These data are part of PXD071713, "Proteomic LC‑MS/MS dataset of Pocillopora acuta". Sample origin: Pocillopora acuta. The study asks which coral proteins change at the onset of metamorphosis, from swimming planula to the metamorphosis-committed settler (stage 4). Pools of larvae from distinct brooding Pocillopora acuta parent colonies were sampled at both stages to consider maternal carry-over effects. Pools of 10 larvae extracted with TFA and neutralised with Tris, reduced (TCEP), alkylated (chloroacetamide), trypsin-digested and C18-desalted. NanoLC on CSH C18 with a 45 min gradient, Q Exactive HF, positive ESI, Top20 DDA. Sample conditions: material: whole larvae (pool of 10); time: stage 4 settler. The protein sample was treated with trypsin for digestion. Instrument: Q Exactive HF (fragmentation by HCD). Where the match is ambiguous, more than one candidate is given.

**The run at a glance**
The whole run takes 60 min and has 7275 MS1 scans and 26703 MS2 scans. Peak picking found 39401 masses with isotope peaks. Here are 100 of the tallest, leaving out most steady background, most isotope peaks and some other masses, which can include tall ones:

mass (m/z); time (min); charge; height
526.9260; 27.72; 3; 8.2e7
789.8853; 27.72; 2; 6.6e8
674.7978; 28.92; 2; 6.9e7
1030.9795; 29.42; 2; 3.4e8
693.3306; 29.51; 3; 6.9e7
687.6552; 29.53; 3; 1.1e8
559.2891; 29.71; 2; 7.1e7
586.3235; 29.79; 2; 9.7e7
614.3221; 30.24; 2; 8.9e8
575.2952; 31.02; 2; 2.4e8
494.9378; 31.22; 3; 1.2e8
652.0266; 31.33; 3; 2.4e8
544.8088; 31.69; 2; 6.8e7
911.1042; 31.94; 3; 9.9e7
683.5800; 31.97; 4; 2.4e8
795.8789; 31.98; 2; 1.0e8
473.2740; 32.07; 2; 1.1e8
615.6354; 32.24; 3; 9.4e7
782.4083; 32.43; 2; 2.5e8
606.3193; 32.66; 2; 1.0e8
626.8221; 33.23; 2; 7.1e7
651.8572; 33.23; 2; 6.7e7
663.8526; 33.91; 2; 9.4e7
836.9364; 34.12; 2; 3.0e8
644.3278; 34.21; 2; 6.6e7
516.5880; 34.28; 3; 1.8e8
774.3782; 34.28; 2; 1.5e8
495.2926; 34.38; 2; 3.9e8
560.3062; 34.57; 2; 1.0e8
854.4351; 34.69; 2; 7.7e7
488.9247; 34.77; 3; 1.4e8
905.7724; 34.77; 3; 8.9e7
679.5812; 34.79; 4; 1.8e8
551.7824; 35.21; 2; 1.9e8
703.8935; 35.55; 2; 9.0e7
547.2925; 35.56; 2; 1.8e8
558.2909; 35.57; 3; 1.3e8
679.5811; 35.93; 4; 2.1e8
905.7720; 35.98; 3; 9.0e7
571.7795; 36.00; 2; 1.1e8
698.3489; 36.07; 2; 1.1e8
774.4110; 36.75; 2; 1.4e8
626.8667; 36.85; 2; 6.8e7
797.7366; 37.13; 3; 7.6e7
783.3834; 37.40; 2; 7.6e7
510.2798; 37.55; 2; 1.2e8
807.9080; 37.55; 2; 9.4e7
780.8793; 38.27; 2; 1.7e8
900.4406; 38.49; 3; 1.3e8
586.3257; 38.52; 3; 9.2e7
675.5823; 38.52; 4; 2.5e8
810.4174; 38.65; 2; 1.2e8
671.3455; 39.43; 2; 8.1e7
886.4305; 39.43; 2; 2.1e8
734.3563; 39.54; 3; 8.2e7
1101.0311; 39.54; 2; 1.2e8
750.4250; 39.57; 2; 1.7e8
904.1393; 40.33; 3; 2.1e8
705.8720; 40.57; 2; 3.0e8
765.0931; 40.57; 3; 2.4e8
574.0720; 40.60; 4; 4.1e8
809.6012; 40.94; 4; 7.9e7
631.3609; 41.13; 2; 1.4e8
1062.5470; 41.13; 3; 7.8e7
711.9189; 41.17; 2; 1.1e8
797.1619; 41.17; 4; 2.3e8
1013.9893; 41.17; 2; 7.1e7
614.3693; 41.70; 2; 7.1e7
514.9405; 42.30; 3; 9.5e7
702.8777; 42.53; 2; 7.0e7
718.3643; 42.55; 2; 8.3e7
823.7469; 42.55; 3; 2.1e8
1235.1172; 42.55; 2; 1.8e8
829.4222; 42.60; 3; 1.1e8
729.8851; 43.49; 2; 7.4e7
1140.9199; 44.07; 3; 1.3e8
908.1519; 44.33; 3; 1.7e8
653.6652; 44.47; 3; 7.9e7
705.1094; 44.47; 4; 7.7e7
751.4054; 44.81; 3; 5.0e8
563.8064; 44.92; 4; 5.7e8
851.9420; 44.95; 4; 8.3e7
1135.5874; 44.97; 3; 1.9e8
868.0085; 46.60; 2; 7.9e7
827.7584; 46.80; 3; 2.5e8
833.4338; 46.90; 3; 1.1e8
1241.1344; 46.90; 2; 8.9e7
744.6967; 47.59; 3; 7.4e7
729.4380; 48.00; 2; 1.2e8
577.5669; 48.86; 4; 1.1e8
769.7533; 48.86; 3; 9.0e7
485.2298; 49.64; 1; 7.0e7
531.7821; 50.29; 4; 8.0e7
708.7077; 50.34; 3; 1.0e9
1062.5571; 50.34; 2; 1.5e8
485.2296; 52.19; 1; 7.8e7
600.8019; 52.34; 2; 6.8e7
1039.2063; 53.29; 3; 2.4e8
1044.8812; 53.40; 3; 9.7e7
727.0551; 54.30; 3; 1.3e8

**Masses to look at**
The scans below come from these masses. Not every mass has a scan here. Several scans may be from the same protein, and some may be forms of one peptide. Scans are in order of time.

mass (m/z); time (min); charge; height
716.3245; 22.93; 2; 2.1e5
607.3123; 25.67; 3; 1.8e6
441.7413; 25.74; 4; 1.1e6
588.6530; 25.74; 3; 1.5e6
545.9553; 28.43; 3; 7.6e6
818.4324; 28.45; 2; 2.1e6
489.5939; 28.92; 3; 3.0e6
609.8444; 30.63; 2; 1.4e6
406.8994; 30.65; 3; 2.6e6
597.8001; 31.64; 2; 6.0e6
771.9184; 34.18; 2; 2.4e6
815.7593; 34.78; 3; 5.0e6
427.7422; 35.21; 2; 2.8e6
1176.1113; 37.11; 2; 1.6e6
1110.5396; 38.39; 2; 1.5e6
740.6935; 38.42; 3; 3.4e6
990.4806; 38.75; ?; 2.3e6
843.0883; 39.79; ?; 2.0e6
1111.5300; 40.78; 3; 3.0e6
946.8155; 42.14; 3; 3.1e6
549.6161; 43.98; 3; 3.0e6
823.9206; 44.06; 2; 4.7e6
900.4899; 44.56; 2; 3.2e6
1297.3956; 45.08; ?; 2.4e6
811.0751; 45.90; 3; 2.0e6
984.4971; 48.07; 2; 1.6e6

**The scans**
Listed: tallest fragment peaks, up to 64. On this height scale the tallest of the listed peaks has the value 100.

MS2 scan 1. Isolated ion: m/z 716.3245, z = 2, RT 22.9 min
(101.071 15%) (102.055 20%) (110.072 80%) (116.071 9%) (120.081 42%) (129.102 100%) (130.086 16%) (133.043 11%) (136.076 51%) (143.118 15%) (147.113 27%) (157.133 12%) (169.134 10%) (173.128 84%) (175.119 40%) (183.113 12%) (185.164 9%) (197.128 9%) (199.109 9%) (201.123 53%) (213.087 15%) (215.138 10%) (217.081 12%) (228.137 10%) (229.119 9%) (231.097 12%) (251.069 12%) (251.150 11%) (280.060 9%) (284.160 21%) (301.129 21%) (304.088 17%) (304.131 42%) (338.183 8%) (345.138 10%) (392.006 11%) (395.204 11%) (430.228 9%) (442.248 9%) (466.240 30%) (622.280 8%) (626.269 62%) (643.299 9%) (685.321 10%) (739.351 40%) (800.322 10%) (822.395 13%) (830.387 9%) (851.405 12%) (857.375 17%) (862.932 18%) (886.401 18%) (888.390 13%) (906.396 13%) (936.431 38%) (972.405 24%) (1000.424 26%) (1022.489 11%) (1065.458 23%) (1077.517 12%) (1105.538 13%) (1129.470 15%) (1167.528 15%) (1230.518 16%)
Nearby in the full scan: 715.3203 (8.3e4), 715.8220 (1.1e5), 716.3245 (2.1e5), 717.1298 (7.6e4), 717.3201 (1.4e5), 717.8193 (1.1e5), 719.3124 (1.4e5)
Match: SLTENM[Oxidation]IC[Carbamidomethyl]AGYR isolated at M+1 (very strong)
Protein: Peptidase S1 domain-containing protein (PMEA_00009776, A0AAU9WR14, Pocillopora meandrina)
Labelled peaks: 173.128 a2; 626.269 y5; 201.123 b2; 136.076 imm Y; 175.119 y1; 739.351 y6; 936.431 y8-64; 466.240 y4; 1000.424 y8; 284.160 b3-18; 102.055 imm E; 886.401 y7; 1230.518 y10; 1129.470 y9; 822.395 y7-64; 183.113 b2-18; 395.204 y3; 133.043 imm C(cam); 345.138 TEN internal; 338.183 y2

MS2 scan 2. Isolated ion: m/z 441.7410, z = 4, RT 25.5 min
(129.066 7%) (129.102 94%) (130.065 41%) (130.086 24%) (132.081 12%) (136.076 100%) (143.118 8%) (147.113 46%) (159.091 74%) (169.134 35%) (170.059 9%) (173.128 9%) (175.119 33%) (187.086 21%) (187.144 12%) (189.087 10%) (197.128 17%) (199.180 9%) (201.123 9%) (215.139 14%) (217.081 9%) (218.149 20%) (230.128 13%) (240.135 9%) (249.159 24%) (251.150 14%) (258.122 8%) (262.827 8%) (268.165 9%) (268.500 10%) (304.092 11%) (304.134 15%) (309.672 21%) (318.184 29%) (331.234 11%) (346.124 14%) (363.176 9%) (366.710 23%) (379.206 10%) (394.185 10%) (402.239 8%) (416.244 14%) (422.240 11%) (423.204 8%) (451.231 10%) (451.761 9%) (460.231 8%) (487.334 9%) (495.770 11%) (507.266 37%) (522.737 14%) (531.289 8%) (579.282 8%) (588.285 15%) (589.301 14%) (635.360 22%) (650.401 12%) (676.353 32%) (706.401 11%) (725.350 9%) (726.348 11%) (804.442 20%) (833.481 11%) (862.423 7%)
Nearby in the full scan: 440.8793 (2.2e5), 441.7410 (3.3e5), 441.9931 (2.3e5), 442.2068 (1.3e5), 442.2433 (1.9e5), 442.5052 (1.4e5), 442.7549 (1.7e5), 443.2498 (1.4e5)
Match: KIHGAQPVAWSEELAK (very strong)
Protein: Peptidase S1 domain-containing protein (PMEA_00009776, A0AAU9WR14, Pocillopora meandrina)
Labelled peaks: 129.102 y1-18; 159.091 imm W; 147.113 y1; 676.353 y6; 318.184 b6^2+; 130.086 y1-17; 366.710 b7^2+; 635.360 b6; 309.672 b6-17^2+; 218.149 y2; 346.124 SEE internal; 416.244 b8^2+; 331.234 y3; 379.206 IHGA internal; 394.185 HGAQ internal; 451.761 b9^2+; 201.123 y2-17; 268.165 PVA internal; 423.204 y7-17^2+; 862.423 y7

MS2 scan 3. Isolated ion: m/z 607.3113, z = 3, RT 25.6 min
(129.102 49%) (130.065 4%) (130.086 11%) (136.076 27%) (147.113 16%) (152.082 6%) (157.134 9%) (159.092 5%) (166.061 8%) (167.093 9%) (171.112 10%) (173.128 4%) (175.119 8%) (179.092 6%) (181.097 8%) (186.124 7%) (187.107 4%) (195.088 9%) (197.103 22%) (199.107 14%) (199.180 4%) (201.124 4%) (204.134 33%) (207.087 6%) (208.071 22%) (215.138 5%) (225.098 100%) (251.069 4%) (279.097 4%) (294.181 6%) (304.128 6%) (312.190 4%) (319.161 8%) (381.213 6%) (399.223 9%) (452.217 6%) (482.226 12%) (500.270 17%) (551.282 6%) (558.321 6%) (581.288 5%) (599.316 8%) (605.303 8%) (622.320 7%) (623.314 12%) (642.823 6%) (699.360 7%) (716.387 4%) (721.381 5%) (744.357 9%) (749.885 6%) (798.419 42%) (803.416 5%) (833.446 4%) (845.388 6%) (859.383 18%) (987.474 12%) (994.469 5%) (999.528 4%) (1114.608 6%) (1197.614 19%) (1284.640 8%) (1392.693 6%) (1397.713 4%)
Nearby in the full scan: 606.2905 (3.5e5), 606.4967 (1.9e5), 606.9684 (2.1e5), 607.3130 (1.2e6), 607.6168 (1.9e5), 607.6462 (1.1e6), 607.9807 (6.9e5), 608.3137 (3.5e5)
Match: SHPTISPIKDYVYDGK (very strong)
Protein: EGF-like domain-containing protein (pdam_00004886, A0A3M6TMA0, Pocillopora damicornis)
Labelled peaks: 225.098 b2; 129.102 y1-18; 798.419 y14^2+; 204.134 y2; 136.076 imm Y; 197.103 a2; 1197.614 y10; 859.383 y7; 147.113 y1; 199.107 PT internal; 987.474 y8; 482.226 y4; 623.314 b6; 130.086 y1-17; 171.112 PT-28 internal; 399.223 PTIS internal; 744.357 y6; 319.161 y3; 599.316 y10^2+; 1284.640 y11; 605.303 b6-18; 181.097 PT-18 internal; 186.124 y2-18; 699.360 y12^2+; 294.181 PTI-18 internal; 207.087 b2-18; 642.823 y11^2+; 749.885 y13^2+; 215.138 TI internal; 581.288 y5; 201.124 IS internal; 833.446 b8; 187.107 y2-17; 173.128 IS-28 internal; 1397.713 y12; 279.097 DY internal; 312.190 PTI internal

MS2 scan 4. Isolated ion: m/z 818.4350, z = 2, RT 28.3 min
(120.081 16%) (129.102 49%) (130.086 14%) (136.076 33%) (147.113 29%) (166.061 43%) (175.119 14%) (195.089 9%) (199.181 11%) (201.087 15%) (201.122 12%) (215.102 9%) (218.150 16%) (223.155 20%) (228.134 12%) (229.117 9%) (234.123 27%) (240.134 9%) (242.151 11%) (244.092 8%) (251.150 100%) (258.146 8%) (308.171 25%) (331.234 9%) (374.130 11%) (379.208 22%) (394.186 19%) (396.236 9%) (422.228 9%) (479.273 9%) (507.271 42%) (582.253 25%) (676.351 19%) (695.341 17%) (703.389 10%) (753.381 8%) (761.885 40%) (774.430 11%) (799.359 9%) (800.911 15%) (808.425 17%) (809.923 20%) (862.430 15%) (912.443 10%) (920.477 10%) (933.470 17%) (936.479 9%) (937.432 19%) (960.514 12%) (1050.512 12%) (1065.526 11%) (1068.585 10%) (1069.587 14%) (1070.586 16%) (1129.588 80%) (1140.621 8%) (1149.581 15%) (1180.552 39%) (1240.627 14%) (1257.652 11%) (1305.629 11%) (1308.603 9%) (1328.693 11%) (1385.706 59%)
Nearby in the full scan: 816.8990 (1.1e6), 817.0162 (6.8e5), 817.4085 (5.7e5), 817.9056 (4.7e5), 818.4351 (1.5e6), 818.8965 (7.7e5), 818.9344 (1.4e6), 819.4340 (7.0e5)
Compared with scan 2, the neutral mass is about 128.08 Da lighter. Shared peaks include that scan's y1, y2, y3, y6 and y7. Moved by the same mass: that scan's b6 to 507.271 (b5 here).
Match: IHGAQPVAWSEELAK (strong)
Protein: Peptidase S1 domain-containing protein (PMEA_00009776, A0AAU9WR14, Pocillopora meandrina)
Labelled peaks: 251.150 b2; 1129.588 y10; 1385.706 y13; 129.102 y1-18; 507.271 b5; 761.885 y14^2+; 147.113 y1; 308.171 b3; 379.208 b4; 223.155 a2; 809.923 precursor-17^2+; 676.351 y6; 394.186 HGAQ internal; 933.470 y8; 218.150 y2; 862.430 y7; 130.086 y1-17; 1240.627 y11-17; 201.122 y2-17; 960.514 b9; 1328.693 y12; 1305.629 b12; 1257.652 y11; 774.430 b8; 703.389 b7; 331.234 y3; 479.273 a5; 195.089 HG internal

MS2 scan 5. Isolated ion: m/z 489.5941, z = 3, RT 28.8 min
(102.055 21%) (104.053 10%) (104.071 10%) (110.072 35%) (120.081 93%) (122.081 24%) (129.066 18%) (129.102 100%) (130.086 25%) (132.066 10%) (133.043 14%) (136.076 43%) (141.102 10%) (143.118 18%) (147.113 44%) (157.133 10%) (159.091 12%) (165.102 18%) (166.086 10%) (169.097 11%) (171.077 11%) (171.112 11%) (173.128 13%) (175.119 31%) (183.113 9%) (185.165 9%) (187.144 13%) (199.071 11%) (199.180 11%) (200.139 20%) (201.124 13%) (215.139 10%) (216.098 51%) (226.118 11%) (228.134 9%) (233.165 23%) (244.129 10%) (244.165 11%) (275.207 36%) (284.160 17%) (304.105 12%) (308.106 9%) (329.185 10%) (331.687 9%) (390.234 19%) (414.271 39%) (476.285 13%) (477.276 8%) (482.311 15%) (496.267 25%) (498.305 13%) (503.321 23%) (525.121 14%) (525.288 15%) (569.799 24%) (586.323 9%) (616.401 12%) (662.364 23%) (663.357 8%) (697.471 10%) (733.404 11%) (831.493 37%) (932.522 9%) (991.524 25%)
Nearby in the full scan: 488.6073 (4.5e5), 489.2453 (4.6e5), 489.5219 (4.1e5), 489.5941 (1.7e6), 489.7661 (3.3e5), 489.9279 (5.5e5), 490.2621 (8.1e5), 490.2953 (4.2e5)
Match: TNIFC[Carbamidomethyl]GGTLIDKK (very strong)
Protein: Peptidase S1 domain-containing protein (PMEA_00009776, A0AAU9WR14, Pocillopora meandrina)
Labelled peaks: 129.102 y1-18; 120.081 imm F; 216.098 b2; 147.113 y1; 831.493 y8; 275.207 y2; 496.267 y9^2+; 130.086 y1-17; 991.524 y9; 569.799 y10^2+; 503.321 y4; 390.234 y3; 133.043 imm C(cam); 616.401 y5; 199.071 b2-17; 329.185 b3

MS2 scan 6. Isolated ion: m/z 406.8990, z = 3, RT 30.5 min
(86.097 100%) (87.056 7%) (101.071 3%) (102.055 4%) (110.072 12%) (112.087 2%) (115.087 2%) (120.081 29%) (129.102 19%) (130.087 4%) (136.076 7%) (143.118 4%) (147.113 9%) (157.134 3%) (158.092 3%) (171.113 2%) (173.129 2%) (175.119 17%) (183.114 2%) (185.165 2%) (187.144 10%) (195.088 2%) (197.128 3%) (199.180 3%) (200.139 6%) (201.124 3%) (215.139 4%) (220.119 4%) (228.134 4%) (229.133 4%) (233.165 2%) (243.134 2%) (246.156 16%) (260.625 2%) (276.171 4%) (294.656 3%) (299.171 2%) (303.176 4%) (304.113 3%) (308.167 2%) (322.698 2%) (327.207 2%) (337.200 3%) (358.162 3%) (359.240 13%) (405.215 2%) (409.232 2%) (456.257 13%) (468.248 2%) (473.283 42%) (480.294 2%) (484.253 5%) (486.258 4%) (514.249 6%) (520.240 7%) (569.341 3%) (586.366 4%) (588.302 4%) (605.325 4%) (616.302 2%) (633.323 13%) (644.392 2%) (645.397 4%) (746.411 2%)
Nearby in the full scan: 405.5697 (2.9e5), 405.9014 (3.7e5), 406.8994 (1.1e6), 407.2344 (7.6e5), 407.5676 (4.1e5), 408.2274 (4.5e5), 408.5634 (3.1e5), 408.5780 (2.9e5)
Match: FKEDLLNIAR (very strong)
Protein: T-complex protein 1 subunit beta (pdam_00014615, A0A3M6UZI5, Pocillopora damicornis)
Labelled peaks: 86.097 imm L/I; 473.283 y4; 120.081 imm F; 175.119 y1; 246.156 y2; 359.240 y3; 456.257 y4-17; 633.323 b5; 520.240 b4; 87.056 imm N; 200.139 LN-28 internal; 586.366 y5; 228.134 LN internal; 486.258 KEDL internal; 276.171 b2; 229.133 y2-17; 102.055 imm E; 605.325 a5; 569.341 y5-17; 158.092 y1-17; 358.162 EDL internal; 405.215 b3; 260.625 b4^2+; 746.411 b6; 112.087 imm R-17; 299.171 NIA internal; 616.302 b5-17

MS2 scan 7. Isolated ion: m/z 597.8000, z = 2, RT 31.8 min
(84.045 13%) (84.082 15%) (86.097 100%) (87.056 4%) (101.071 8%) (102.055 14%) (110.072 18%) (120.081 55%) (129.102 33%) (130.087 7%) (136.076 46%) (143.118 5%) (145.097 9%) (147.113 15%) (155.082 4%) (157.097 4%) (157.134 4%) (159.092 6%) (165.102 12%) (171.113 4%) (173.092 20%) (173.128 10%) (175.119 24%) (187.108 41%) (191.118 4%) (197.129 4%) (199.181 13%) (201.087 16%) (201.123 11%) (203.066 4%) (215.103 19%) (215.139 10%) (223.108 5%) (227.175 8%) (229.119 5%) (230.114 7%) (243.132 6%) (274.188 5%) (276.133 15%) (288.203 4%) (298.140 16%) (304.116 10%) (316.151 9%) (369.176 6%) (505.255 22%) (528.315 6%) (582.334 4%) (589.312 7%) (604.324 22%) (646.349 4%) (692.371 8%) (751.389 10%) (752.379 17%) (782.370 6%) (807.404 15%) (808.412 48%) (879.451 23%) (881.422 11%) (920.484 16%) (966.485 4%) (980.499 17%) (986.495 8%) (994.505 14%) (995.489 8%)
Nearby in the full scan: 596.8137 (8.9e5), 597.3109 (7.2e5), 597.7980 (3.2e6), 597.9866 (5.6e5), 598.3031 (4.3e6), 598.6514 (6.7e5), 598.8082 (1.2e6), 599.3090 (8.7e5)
Match: DVTAGFVGC[Carbamidomethyl]IR (very strong)
Protein: EGF-like domain-containing protein (pdam_00004886, A0A3M6TMA0, Pocillopora damicornis)
Labelled peaks: 86.097 imm L/I; 120.081 imm F; 808.412 y7; 187.108 a2; 129.102 VG-28 internal; 175.119 y1; 879.451 y8; 604.324 y5; 505.255 y4; 173.092 TA internal; 215.103 b2; 980.499 y9; 298.140 b3-18; 276.133 AGF internal; 201.123 VT internal; 751.389 y6; 173.128 VT-28 internal; 145.097 TA-28 internal; 316.151 b3; 230.114 TAG internal; 369.176 b4-18; 157.097 VG internal; 288.203 y2; 155.082 TA-18 internal

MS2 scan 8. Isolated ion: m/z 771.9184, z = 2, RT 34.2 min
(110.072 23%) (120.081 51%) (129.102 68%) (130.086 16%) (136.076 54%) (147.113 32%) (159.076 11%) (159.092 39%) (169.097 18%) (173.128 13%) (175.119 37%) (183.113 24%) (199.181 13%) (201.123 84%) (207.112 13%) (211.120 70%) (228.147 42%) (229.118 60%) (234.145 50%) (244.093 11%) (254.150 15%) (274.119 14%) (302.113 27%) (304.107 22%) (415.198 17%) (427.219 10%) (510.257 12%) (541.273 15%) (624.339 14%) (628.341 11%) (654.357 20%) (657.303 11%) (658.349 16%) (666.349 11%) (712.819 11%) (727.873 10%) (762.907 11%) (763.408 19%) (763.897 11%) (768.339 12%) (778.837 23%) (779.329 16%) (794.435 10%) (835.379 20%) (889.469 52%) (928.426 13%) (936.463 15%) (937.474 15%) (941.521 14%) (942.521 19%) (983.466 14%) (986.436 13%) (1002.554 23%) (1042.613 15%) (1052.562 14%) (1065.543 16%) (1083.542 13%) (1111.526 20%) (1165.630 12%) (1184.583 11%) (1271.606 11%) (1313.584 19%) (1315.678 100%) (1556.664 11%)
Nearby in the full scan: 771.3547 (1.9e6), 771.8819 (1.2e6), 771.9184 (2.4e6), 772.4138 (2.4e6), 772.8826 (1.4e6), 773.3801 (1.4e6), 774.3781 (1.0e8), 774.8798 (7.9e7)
Match: ARPSELPWQVGFR (very strong)
Protein: Peptidase S1 domain-containing protein (PMEA_00009776, A0AAU9WR14, Pocillopora meandrina)
Labelled peaks: 1315.678 y11; 211.120 b2-17; 889.469 y7; 120.081 imm F; 228.147 b2; 159.092 imm W; 175.119 y1; 1002.554 y8; 654.357 b6; 763.408 precursor-17^2+; 1065.543 b9; 658.349 y11^2+; 541.273 b5; 762.907 precursor-18^2+; 727.873 y12-17^2+; 427.219 PSEL internal

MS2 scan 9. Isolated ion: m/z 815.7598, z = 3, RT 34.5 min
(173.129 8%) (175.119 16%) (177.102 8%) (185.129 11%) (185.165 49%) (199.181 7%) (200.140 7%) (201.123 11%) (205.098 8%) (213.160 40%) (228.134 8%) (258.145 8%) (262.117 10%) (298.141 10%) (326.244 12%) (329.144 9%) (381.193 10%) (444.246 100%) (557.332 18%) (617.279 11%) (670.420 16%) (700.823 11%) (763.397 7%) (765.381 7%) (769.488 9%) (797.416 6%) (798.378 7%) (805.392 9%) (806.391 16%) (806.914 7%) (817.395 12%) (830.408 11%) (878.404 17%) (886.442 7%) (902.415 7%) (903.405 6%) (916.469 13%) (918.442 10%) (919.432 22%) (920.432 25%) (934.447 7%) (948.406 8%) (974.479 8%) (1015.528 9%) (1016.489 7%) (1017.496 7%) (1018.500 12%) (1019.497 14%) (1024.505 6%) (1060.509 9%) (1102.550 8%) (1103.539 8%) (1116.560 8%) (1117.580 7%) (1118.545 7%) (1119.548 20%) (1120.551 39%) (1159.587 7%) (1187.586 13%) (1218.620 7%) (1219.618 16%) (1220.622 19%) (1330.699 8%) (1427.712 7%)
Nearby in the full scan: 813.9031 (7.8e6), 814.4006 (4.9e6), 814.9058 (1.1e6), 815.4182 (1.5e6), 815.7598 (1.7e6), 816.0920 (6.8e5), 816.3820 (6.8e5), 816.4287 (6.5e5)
Match: VILAEFDTKNEDGNEVIIPAEK isolated at M+1 (strong)
Protein: Peptidase S1 domain-containing protein (PMEA_00009776, A0AAU9WR14, Pocillopora meandrina)
Labelled peaks: 444.246 y4; 185.165 a2; 213.160 b2; 557.332 y5; 670.420 y6; 326.244 b3; 298.141 PAE internal; 769.488 y7; 1116.560 y20^2+; 258.145 y2-18; 1427.712 y13; 886.442 y16^2+; 1024.505 y18^2+

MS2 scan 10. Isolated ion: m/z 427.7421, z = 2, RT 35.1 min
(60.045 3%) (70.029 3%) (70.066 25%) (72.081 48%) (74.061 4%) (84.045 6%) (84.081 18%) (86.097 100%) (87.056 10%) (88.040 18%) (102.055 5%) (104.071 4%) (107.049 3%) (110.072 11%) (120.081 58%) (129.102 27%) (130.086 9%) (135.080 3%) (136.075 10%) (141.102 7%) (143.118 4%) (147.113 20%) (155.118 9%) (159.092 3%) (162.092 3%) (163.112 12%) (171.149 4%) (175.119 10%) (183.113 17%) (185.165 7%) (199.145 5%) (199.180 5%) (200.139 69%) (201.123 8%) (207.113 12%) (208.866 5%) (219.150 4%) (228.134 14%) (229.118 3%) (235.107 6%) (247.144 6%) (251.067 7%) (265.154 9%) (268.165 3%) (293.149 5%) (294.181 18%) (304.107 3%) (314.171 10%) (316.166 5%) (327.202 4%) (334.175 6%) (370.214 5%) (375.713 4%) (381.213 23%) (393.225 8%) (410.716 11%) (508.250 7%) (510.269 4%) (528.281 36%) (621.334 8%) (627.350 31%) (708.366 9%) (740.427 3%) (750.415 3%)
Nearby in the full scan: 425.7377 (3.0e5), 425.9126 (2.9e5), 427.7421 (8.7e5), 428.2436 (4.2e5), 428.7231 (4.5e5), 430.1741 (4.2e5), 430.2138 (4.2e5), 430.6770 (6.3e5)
Match: NLVFSFK (very strong)
Protein: EGF-like domain-containing protein (pdam_00004886, A0A3M6TMA0, Pocillopora damicornis)
Labelled peaks: 86.097 imm L/I; 200.139 a2; 120.081 imm F; 72.081 imm V; 528.281 y4; 627.350 y5; 129.102 y1-18; 381.213 y3; 147.113 y1; 84.081 imm K-17; 294.181 y2; 228.134 b2; 207.113 FS-28 internal; 87.056 a1; 130.086 y1-17; 708.366 b6; 334.175 VFS internal; 235.107 FS internal; 247.144 VF internal; 316.166 VFS-18 internal; 327.202 b3; 219.150 VF-28 internal; 510.269 y4-18; 60.045 imm S; 740.427 y6

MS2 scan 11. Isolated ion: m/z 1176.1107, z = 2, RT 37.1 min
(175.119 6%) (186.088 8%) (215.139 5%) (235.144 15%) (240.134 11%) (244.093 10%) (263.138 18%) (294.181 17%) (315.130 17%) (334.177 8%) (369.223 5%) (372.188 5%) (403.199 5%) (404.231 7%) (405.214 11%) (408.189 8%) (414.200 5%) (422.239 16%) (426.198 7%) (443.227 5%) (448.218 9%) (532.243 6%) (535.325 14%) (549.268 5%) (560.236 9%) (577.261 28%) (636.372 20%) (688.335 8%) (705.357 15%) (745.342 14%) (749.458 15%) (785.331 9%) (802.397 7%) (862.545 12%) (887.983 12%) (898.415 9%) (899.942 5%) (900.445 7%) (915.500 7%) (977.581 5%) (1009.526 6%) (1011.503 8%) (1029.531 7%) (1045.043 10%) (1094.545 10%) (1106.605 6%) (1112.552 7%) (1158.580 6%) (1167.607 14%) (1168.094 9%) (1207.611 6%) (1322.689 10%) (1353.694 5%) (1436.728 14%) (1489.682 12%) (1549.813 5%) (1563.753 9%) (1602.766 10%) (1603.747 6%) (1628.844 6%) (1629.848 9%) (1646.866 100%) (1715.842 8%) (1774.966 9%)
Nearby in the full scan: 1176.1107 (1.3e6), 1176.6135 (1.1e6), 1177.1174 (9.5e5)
Match: YVANEKPINSEEDILTLQFK (very strong)
Protein: EGF-like domain-containing protein (pdam_00004886, A0A3M6TMA0, Pocillopora damicornis)
Labelled peaks: 1646.866 y14; 577.261 b5; 636.372 y5; 263.138 b2; 294.181 y2; 315.130 ANE internal; 422.239 y3; 749.458 y6; 235.144 a2; 705.357 b6; 1436.728 y12; 1167.607 precursor-17^2+; 535.325 y4; 745.342 b13^2+; 887.983 y15^2+; 862.545 y7; 1489.682 b13; 405.214 y3-17; 1094.545 b19-17^2+; 1045.043 y18^2+; 1322.689 y11; 1602.766 b14; 244.093 NE internal; 448.218 b4; 1629.848 y14-17; 560.236 b5-17; 1774.966 y15; 688.335 b6-17; 334.177 b3; 1715.842 b15; 186.088 AN internal; 404.231 y3-18; 1029.531 b9; 915.500 b8; 900.445 b16-17^2+; 1106.605 y9; 1628.844 y14-18; 1009.526 y17^2+; 549.268 a5; 215.139 LT internal; 372.188 NEK internal; 977.581 y8; 1549.813 y13; 414.200 VANE internal; 899.942 b16-18^2+; 443.227 ANEK internal

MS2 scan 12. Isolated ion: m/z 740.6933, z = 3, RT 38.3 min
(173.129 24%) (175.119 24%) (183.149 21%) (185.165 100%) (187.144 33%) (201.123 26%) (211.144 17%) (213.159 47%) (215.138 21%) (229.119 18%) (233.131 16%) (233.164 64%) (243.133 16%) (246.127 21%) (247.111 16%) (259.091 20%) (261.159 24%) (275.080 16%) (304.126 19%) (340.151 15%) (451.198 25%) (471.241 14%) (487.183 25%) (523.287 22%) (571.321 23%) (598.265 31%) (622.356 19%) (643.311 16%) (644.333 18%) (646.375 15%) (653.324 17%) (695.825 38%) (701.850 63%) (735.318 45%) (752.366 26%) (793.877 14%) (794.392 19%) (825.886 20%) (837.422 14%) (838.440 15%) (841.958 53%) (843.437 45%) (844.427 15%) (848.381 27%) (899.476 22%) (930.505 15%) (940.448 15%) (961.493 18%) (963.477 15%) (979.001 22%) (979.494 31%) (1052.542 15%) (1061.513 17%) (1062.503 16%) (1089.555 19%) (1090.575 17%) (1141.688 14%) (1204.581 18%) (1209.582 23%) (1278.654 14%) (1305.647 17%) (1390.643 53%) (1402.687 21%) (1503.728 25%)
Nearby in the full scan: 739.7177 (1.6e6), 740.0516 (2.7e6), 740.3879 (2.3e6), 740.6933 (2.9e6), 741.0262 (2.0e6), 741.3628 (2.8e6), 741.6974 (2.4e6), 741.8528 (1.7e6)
Match: VIEEVM[Oxidation]IGEDQLLHFSGC[Carbamidomethyl]K (very strong)
Protein: T-complex protein 1 subunit beta (pdam_00014615, A0A3M6UZI5, Pocillopora damicornis)
Labelled peaks: 185.165 a2; 1390.643 y12; 213.159 b2; 735.318 y6; 695.825 y12^2+; 598.265 y5; 752.366 y13^2+; 451.198 y4; 1503.728 y13; 825.886 y14^2+; 1089.555 y9; 1204.581 y10; 961.493 y8; 471.241 b4

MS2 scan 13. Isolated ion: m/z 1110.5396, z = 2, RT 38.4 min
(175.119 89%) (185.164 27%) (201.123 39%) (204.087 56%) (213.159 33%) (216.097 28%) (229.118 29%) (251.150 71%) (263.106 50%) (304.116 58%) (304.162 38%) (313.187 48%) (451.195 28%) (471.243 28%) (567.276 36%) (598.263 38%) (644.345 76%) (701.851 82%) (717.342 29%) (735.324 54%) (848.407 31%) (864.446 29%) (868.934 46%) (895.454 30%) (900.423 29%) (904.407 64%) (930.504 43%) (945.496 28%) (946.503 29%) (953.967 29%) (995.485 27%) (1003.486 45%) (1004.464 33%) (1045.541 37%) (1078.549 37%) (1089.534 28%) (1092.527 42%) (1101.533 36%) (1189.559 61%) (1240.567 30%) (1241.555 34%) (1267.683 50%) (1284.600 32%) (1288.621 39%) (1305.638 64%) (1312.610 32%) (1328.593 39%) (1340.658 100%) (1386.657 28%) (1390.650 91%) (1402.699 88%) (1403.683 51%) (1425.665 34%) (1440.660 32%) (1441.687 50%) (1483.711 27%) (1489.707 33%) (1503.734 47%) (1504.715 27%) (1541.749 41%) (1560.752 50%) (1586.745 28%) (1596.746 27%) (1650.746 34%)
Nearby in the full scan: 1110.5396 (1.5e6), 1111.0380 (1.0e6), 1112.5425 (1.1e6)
The same neutral mass as scan 12, at another charge and at about the same time. The peaks in common include that scan's b2, b4, y4, y5, y6, y9, y12 and y13.
Match: VIEEVM[Oxidation]IGEDQLLHFSGC[Carbamidomethyl]K (very strong)
Protein: T-complex protein 1 subunit beta (pdam_00014615, A0A3M6UZI5, Pocillopora damicornis)
Labelled peaks: 1390.650 y12; 735.324 y6; 1503.734 y13; 598.263 y5; 1101.533 precursor-18^2+; 1650.746 y14; 1241.555 b11-18; 1004.464 y17^2+; 213.159 b2; 848.407 y7; 717.342 b6; 471.243 b4; 1089.534 y9; 451.195 y4; 185.164 a2

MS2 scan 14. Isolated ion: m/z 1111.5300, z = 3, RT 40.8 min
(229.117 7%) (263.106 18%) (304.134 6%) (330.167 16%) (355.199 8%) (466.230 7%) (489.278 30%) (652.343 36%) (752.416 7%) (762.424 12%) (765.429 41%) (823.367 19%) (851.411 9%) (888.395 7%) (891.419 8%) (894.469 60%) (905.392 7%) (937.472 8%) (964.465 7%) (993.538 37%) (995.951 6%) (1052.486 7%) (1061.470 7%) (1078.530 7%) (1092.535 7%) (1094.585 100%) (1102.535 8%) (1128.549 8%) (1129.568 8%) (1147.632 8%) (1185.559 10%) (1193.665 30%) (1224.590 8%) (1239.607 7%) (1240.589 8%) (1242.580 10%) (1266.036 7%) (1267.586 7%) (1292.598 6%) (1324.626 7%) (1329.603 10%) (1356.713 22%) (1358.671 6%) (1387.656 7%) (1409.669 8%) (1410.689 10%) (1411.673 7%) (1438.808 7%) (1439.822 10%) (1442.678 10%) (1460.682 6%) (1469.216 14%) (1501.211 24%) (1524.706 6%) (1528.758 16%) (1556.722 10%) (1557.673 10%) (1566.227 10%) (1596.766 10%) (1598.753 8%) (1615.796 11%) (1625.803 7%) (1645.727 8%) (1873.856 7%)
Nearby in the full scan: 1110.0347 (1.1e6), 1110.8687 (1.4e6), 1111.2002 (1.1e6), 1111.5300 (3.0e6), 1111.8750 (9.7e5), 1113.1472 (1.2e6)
Match: TVEPSGLLFHTQM[Oxidation]GGGSSGDYVTVELYGGSLR isolated at M+2 (weak); TVEPSGLLFHTQ[Deamidated]M[Oxidation]GGGSSGDYVTVELYGGSLR isolated at M+1 (weak)
The extra dalton could be deamidation or an isotope peak.
Protein: EGF-like domain-containing protein (pdam_00004886, A0A3M6TMA0, Pocillopora damicornis)
Labelled peaks for the leading candidate: 1094.585 y10; 894.469 y8; 765.429 y7; 993.538 y9; 652.343 y6; 489.278 y5; 1501.211 y29^2+; 1356.713 y12; 330.167 b3; 1528.758 y14; 1469.216 y29-64^2+; 1615.796 y15; 355.199 PSGL internal; 1267.586 y24^2+; 229.117 VE internal

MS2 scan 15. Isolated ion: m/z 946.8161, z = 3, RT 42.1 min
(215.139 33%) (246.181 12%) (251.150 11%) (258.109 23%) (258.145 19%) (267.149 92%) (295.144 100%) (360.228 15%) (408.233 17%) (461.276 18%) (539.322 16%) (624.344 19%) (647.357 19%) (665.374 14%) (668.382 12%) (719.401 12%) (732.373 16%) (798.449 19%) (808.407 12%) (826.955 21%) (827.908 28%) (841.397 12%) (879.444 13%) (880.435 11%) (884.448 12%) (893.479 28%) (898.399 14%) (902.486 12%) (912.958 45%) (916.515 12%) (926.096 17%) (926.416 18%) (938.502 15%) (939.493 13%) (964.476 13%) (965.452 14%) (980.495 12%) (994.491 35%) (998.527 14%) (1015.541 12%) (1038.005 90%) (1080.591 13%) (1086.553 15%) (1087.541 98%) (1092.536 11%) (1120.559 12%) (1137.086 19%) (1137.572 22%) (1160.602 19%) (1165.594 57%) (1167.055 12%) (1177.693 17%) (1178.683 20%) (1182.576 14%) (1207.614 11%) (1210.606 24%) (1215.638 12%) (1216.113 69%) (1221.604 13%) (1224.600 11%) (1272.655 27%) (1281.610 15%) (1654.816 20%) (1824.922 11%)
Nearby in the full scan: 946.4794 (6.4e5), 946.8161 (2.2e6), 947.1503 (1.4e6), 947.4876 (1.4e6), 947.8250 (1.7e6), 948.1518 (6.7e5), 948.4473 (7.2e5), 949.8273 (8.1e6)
Match: FFLTGVVSYGIGC[Carbamidomethyl]ARPGYP[Oxidation]GVYTNVK (moderate)
Protein: Peptidase S1 domain-containing protein (PMEA_00009776, A0AAU9WR14, Pocillopora meandrina), if the peptide is right
Labelled peaks: 295.144 b2; 1087.541 y20^2+; 267.149 a2; 1038.005 y19^2+; 1216.113 y23^2+; 1165.594 y22^2+; 912.958 y17^2+; 994.491 y18^2+; 215.139 LT internal; 893.479 y8; 827.908 y15^2+; 1272.655 y24^2+; 1210.606 y11; 1654.816 y15; 258.145 TGV internal; 647.357 b6-18; 624.344 y5; 1137.086 y21^2+; 461.276 y4; 408.233 b3; 360.228 y3; 665.374 b6; 964.476 b18-18^2+; 246.181 y2; 884.448 y16^2+; 1207.614 y23-17^2+; 1824.922 y17

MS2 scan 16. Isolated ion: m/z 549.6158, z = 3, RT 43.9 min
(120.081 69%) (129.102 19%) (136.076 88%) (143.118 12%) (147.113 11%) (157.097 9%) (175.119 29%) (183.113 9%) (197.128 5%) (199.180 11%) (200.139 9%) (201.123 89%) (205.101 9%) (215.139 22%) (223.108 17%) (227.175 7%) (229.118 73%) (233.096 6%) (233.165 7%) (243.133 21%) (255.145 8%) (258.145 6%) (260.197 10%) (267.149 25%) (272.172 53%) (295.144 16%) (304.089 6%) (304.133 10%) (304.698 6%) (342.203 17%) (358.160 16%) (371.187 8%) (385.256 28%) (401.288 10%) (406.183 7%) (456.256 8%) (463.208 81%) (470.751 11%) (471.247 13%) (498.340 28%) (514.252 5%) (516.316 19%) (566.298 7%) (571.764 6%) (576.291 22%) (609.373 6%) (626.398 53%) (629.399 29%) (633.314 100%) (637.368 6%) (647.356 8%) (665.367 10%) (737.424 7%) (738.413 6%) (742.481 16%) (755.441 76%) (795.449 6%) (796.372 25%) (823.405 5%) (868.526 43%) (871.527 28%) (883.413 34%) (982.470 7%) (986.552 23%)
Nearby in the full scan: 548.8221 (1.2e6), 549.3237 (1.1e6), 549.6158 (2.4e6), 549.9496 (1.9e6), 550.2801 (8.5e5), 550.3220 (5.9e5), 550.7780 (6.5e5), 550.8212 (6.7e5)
Match: FFLTGVVSYGIGC[Carbamidomethyl]AR (very strong)
Protein: Peptidase S1 domain-containing protein (PMEA_00009776, A0AAU9WR14, Pocillopora meandrina)
Labelled peaks: 633.314 y6; 136.076 imm Y; 463.208 y4; 120.081 imm F; 883.413 y8; 175.119 y1; 796.372 y7; 267.149 a2; 576.291 y5; 295.144 b2; 665.367 b6; 647.356 b6-18; 566.298 b5; 406.183 y3; 982.470 y9; 258.145 TGV internal; 637.368 a6

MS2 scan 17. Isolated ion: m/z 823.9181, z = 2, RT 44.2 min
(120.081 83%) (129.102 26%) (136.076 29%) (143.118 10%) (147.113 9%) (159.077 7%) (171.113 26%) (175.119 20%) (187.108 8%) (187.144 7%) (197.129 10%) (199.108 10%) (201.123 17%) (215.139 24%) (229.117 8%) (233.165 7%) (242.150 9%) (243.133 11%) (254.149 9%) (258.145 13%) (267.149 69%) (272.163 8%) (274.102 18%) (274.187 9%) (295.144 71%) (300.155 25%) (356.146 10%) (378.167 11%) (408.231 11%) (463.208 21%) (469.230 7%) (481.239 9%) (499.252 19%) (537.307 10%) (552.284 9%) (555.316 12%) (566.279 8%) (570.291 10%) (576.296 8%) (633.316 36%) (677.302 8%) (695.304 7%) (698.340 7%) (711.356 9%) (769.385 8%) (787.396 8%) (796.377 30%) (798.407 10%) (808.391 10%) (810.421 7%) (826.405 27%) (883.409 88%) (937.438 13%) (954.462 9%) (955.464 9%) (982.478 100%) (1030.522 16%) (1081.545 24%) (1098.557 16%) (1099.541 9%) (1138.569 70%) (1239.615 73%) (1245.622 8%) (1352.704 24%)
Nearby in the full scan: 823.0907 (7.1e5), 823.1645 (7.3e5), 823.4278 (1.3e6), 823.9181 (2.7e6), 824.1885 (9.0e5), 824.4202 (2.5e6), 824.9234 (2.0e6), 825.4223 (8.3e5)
Same neutral mass as scan 16, at another charge and at about the same time. Recurring here: scan 16's b2, y1, y4, y5, y6, y7, y8 and y9.
Match: FFLTGVVSYGIGC[Carbamidomethyl]AR (very strong)
Protein: Peptidase S1 domain-containing protein (PMEA_00009776, A0AAU9WR14, Pocillopora meandrina)
Labelled peaks: 982.478 y9; 883.409 y8; 120.081 imm F; 1239.615 y12; 295.144 b2; 1138.569 y11; 267.149 a2; 633.316 y6; 796.377 y7; 136.076 imm Y; 171.113 GI internal; 1081.545 y10; 215.139 LT internal; 1352.704 y13; 463.208 y4; 175.119 y1; 258.145 TGV internal; 408.231 b3; 197.129 LT-18 internal; 143.118 GI-28 internal; 576.296 y5; 187.108 VS internal; 159.077 TG internal; 187.144 LT-28 internal

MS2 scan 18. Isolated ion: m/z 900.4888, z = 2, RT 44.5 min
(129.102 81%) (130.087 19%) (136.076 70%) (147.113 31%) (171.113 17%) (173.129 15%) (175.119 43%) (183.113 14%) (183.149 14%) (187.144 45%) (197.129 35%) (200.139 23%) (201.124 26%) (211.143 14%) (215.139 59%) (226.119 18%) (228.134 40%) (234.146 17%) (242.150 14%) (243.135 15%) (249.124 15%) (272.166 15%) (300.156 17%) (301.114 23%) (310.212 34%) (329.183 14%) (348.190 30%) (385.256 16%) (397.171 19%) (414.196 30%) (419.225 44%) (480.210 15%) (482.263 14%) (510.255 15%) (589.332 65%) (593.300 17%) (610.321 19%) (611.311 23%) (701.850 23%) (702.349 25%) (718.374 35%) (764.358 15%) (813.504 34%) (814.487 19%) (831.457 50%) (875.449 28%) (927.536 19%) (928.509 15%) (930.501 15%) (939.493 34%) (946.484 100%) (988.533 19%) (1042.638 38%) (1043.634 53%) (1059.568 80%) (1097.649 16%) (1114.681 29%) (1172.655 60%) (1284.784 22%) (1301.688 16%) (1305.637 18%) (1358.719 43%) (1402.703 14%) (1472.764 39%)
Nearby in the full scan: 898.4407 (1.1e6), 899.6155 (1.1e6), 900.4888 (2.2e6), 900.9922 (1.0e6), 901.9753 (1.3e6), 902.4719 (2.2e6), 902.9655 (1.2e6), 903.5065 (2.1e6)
Match: LTINGELIDLEGLANSK (very strong)
Protein: EGF-like domain-containing protein (pdam_00004886, A0A3M6TMA0, Pocillopora damicornis)
Labelled peaks: 946.484 y9; 129.102 y1-18; 1059.568 y10; 589.332 y6; 1172.655 y11; 215.139 b2; 831.457 y8; 187.144 a2; 419.225 y4; 1358.719 y13; 228.134 IN internal; 1472.764 y14; 197.129 b2-18; 718.374 y7; 310.212 b3-18; 147.113 y1; 348.190 y3; 414.196 INGE internal; 200.139 IN-28 internal; 301.114 NGE internal; 130.087 y1-17; 610.321 b6-18; 300.156 GEL internal; 234.146 y2; 171.113 GL internal; 1301.688 y12; 243.135 EL internal; 482.263 b5-17; 242.150 GLA internal; 329.183 TIN internal

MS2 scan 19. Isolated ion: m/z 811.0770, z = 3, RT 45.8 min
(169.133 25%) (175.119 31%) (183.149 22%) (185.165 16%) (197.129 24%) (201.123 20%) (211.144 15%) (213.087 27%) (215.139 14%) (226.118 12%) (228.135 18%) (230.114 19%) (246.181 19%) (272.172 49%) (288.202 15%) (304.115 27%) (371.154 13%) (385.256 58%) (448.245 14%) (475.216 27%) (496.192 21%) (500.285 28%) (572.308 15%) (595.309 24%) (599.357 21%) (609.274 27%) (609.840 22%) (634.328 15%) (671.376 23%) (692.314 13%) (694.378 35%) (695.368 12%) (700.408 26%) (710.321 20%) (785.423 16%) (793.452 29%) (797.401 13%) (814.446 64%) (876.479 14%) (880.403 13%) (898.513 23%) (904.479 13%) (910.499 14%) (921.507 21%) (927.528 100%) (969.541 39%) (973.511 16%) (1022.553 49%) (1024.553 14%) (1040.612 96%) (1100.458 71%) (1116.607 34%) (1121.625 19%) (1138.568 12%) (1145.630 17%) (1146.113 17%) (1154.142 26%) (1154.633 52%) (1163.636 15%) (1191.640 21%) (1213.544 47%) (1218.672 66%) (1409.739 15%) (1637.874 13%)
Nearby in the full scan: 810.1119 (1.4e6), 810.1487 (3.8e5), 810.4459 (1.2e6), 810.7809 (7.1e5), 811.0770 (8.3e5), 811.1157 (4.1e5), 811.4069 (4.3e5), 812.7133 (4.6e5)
Match: DHGWLTSTSDLPVTQVVFSDVK (very strong)
Protein: EGF-like domain-containing protein (pdam_00004886, A0A3M6TMA0, Pocillopora damicornis)
Labelled peaks: 1100.458 b10; 1218.672 y11; 1022.553 y9; 1213.544 b11; 694.378 y6; 793.452 y7; 609.274 b5; 304.115 TSD internal; 595.309 y5; 609.840 y11^2+; 496.192 b4; 921.507 y8; 710.321 b6; 246.181 y2; 1121.625 y10; 448.245 y4; 904.479 y8-17; 692.314 b6-18; 880.403 b8-18

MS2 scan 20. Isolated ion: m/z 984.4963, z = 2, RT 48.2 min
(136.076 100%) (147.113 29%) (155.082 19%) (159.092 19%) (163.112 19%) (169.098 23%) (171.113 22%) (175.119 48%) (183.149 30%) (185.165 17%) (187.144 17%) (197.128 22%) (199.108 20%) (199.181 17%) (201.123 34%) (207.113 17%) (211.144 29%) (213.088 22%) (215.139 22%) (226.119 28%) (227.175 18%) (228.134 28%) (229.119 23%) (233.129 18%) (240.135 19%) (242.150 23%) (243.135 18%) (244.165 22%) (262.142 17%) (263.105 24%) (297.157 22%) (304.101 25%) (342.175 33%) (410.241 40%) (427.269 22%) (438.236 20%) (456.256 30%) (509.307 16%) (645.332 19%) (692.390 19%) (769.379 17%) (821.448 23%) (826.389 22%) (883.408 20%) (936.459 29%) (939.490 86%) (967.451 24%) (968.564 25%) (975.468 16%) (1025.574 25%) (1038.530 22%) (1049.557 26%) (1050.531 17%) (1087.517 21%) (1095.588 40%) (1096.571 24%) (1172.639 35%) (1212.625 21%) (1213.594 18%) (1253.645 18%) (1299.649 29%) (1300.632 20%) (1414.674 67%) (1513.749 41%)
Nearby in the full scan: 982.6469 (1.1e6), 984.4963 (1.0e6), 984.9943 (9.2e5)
Match: LGGNLVDSYLDEGFLLDK (strong)
Protein: T-complex protein 1 subunit beta (pdam_00014615, A0A3M6UZI5, Pocillopora damicornis)
Labelled peaks: 136.076 imm Y; 1414.674 y12; 1513.749 y13; 342.175 b4; 1299.649 y11; 147.113 y1; 936.459 y8; 228.134 b3; 1049.557 y9; 821.448 y7; 171.113 b2; 1212.625 y10; 438.236 b5-17; 692.390 y6; 262.142 y2

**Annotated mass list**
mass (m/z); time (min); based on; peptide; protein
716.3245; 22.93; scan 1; SLTENM[Oxidation]IC[Carbamidomethyl]AGYR isolated at M+1; Peptidase S1 domain-containing protein (A0AAU9WR14)
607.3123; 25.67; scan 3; SHPTISPIKDYVYDGK; EGF-like domain-containing protein (A0A3M6TMA0)
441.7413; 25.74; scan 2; KIHGAQPVAWSEELAK; Peptidase S1 domain-containing protein (A0AAU9WR14)
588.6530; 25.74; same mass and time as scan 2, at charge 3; KIHGAQPVAWSEELAK; Peptidase S1 domain-containing protein (A0AAU9WR14)
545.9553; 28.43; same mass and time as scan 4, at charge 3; IHGAQPVAWSEELAK; Peptidase S1 domain-containing protein (A0AAU9WR14)
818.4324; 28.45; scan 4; IHGAQPVAWSEELAK; Peptidase S1 domain-containing protein (A0AAU9WR14)
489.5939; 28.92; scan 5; TNIFC[Carbamidomethyl]GGTLIDKK; Peptidase S1 domain-containing protein (A0AAU9WR14)
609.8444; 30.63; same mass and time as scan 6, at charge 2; FKEDLLNIAR; T-complex protein 1 subunit beta (A0A3M6UZI5)
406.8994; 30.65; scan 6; FKEDLLNIAR; T-complex protein 1 subunit beta (A0A3M6UZI5)
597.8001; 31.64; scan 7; DVTAGFVGC[Carbamidomethyl]IR; EGF-like domain-containing protein (A0A3M6TMA0)
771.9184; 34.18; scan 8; ARPSELPWQVGFR; Peptidase S1 domain-containing protein (A0AAU9WR14)
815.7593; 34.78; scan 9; VILAEFDTKNEDGNEVIIPAEK isolated at M+1; Peptidase S1 domain-containing protein (A0AAU9WR14)
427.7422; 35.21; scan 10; NLVFSFK; EGF-like domain-containing protein (A0A3M6TMA0)
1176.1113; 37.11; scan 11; YVANEKPINSEEDILTLQFK; EGF-like domain-containing protein (A0A3M6TMA0)
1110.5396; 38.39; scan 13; VIEEVM[Oxidation]IGEDQLLHFSGC[Carbamidomethyl]K; T-complex protein 1 subunit beta (A0A3M6UZI5)
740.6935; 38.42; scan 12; VIEEVM[Oxidation]IGEDQLLHFSGC[Carbamidomethyl]K; T-complex protein 1 subunit beta (A0A3M6UZI5)
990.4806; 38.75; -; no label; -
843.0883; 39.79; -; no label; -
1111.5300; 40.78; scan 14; TVEPSGLLFHTQM[Oxidation]GGGSSGDYVTVELYGGSLR isolated at M+2 (uncertain); EGF-like domain-containing protein (A0A3M6TMA0)
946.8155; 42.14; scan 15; FFLTGVVSYGIGC[Carbamidomethyl]ARPGYP[Oxidation]GVYTNVK (uncertain); Peptidase S1 domain-containing protein (A0AAU9WR14), if the peptide is right
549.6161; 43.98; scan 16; FFLTGVVSYGIGC[Carbamidomethyl]AR; Peptidase S1 domain-containing protein (A0AAU9WR14)
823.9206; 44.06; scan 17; FFLTGVVSYGIGC[Carbamidomethyl]AR; Peptidase S1 domain-containing protein (A0AAU9WR14)
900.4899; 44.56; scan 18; LTINGELIDLEGLANSK; EGF-like domain-containing protein (A0A3M6TMA0)
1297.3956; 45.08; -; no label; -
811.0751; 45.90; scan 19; DHGWLTSTSDLPVTQVVFSDVK; EGF-like domain-containing protein (A0A3M6TMA0)
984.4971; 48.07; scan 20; LGGNLVDSYLDEGFLLDK; T-complex protein 1 subunit beta (A0A3M6UZI5)

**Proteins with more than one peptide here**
- Scans 1, 2, 4, 5, 8, 9, 16 and 17: 7 peptides of Peptidase S1 domain-containing protein (PMEA_00009776, A0AAU9WR14, Pocillopora meandrina). These scans cover residues 472-487, 662-674, 682-694, 714-735, 821-832 and 855-869 of its 893 residues. Scan 15 may belong here too.
- Scans 3, 7, 10, 11, 14, 18 and 19: 7 peptides of EGF-like domain-containing protein (pdam_00004886, A0A3M6TMA0, Pocillopora damicornis). These scans cover residues 68-119, 623-644, 796-806, 808-824, 936-942 and 1031-1046 of its 1175 residues.
- Scans 6, 12, 13 and 20: 3 peptides of T-complex protein 1 subunit beta (pdam_00014615, A0A3M6UZI5, Pocillopora damicornis). These scans cover residues 153-162, 203-220 and 346-364 of its 567 residues.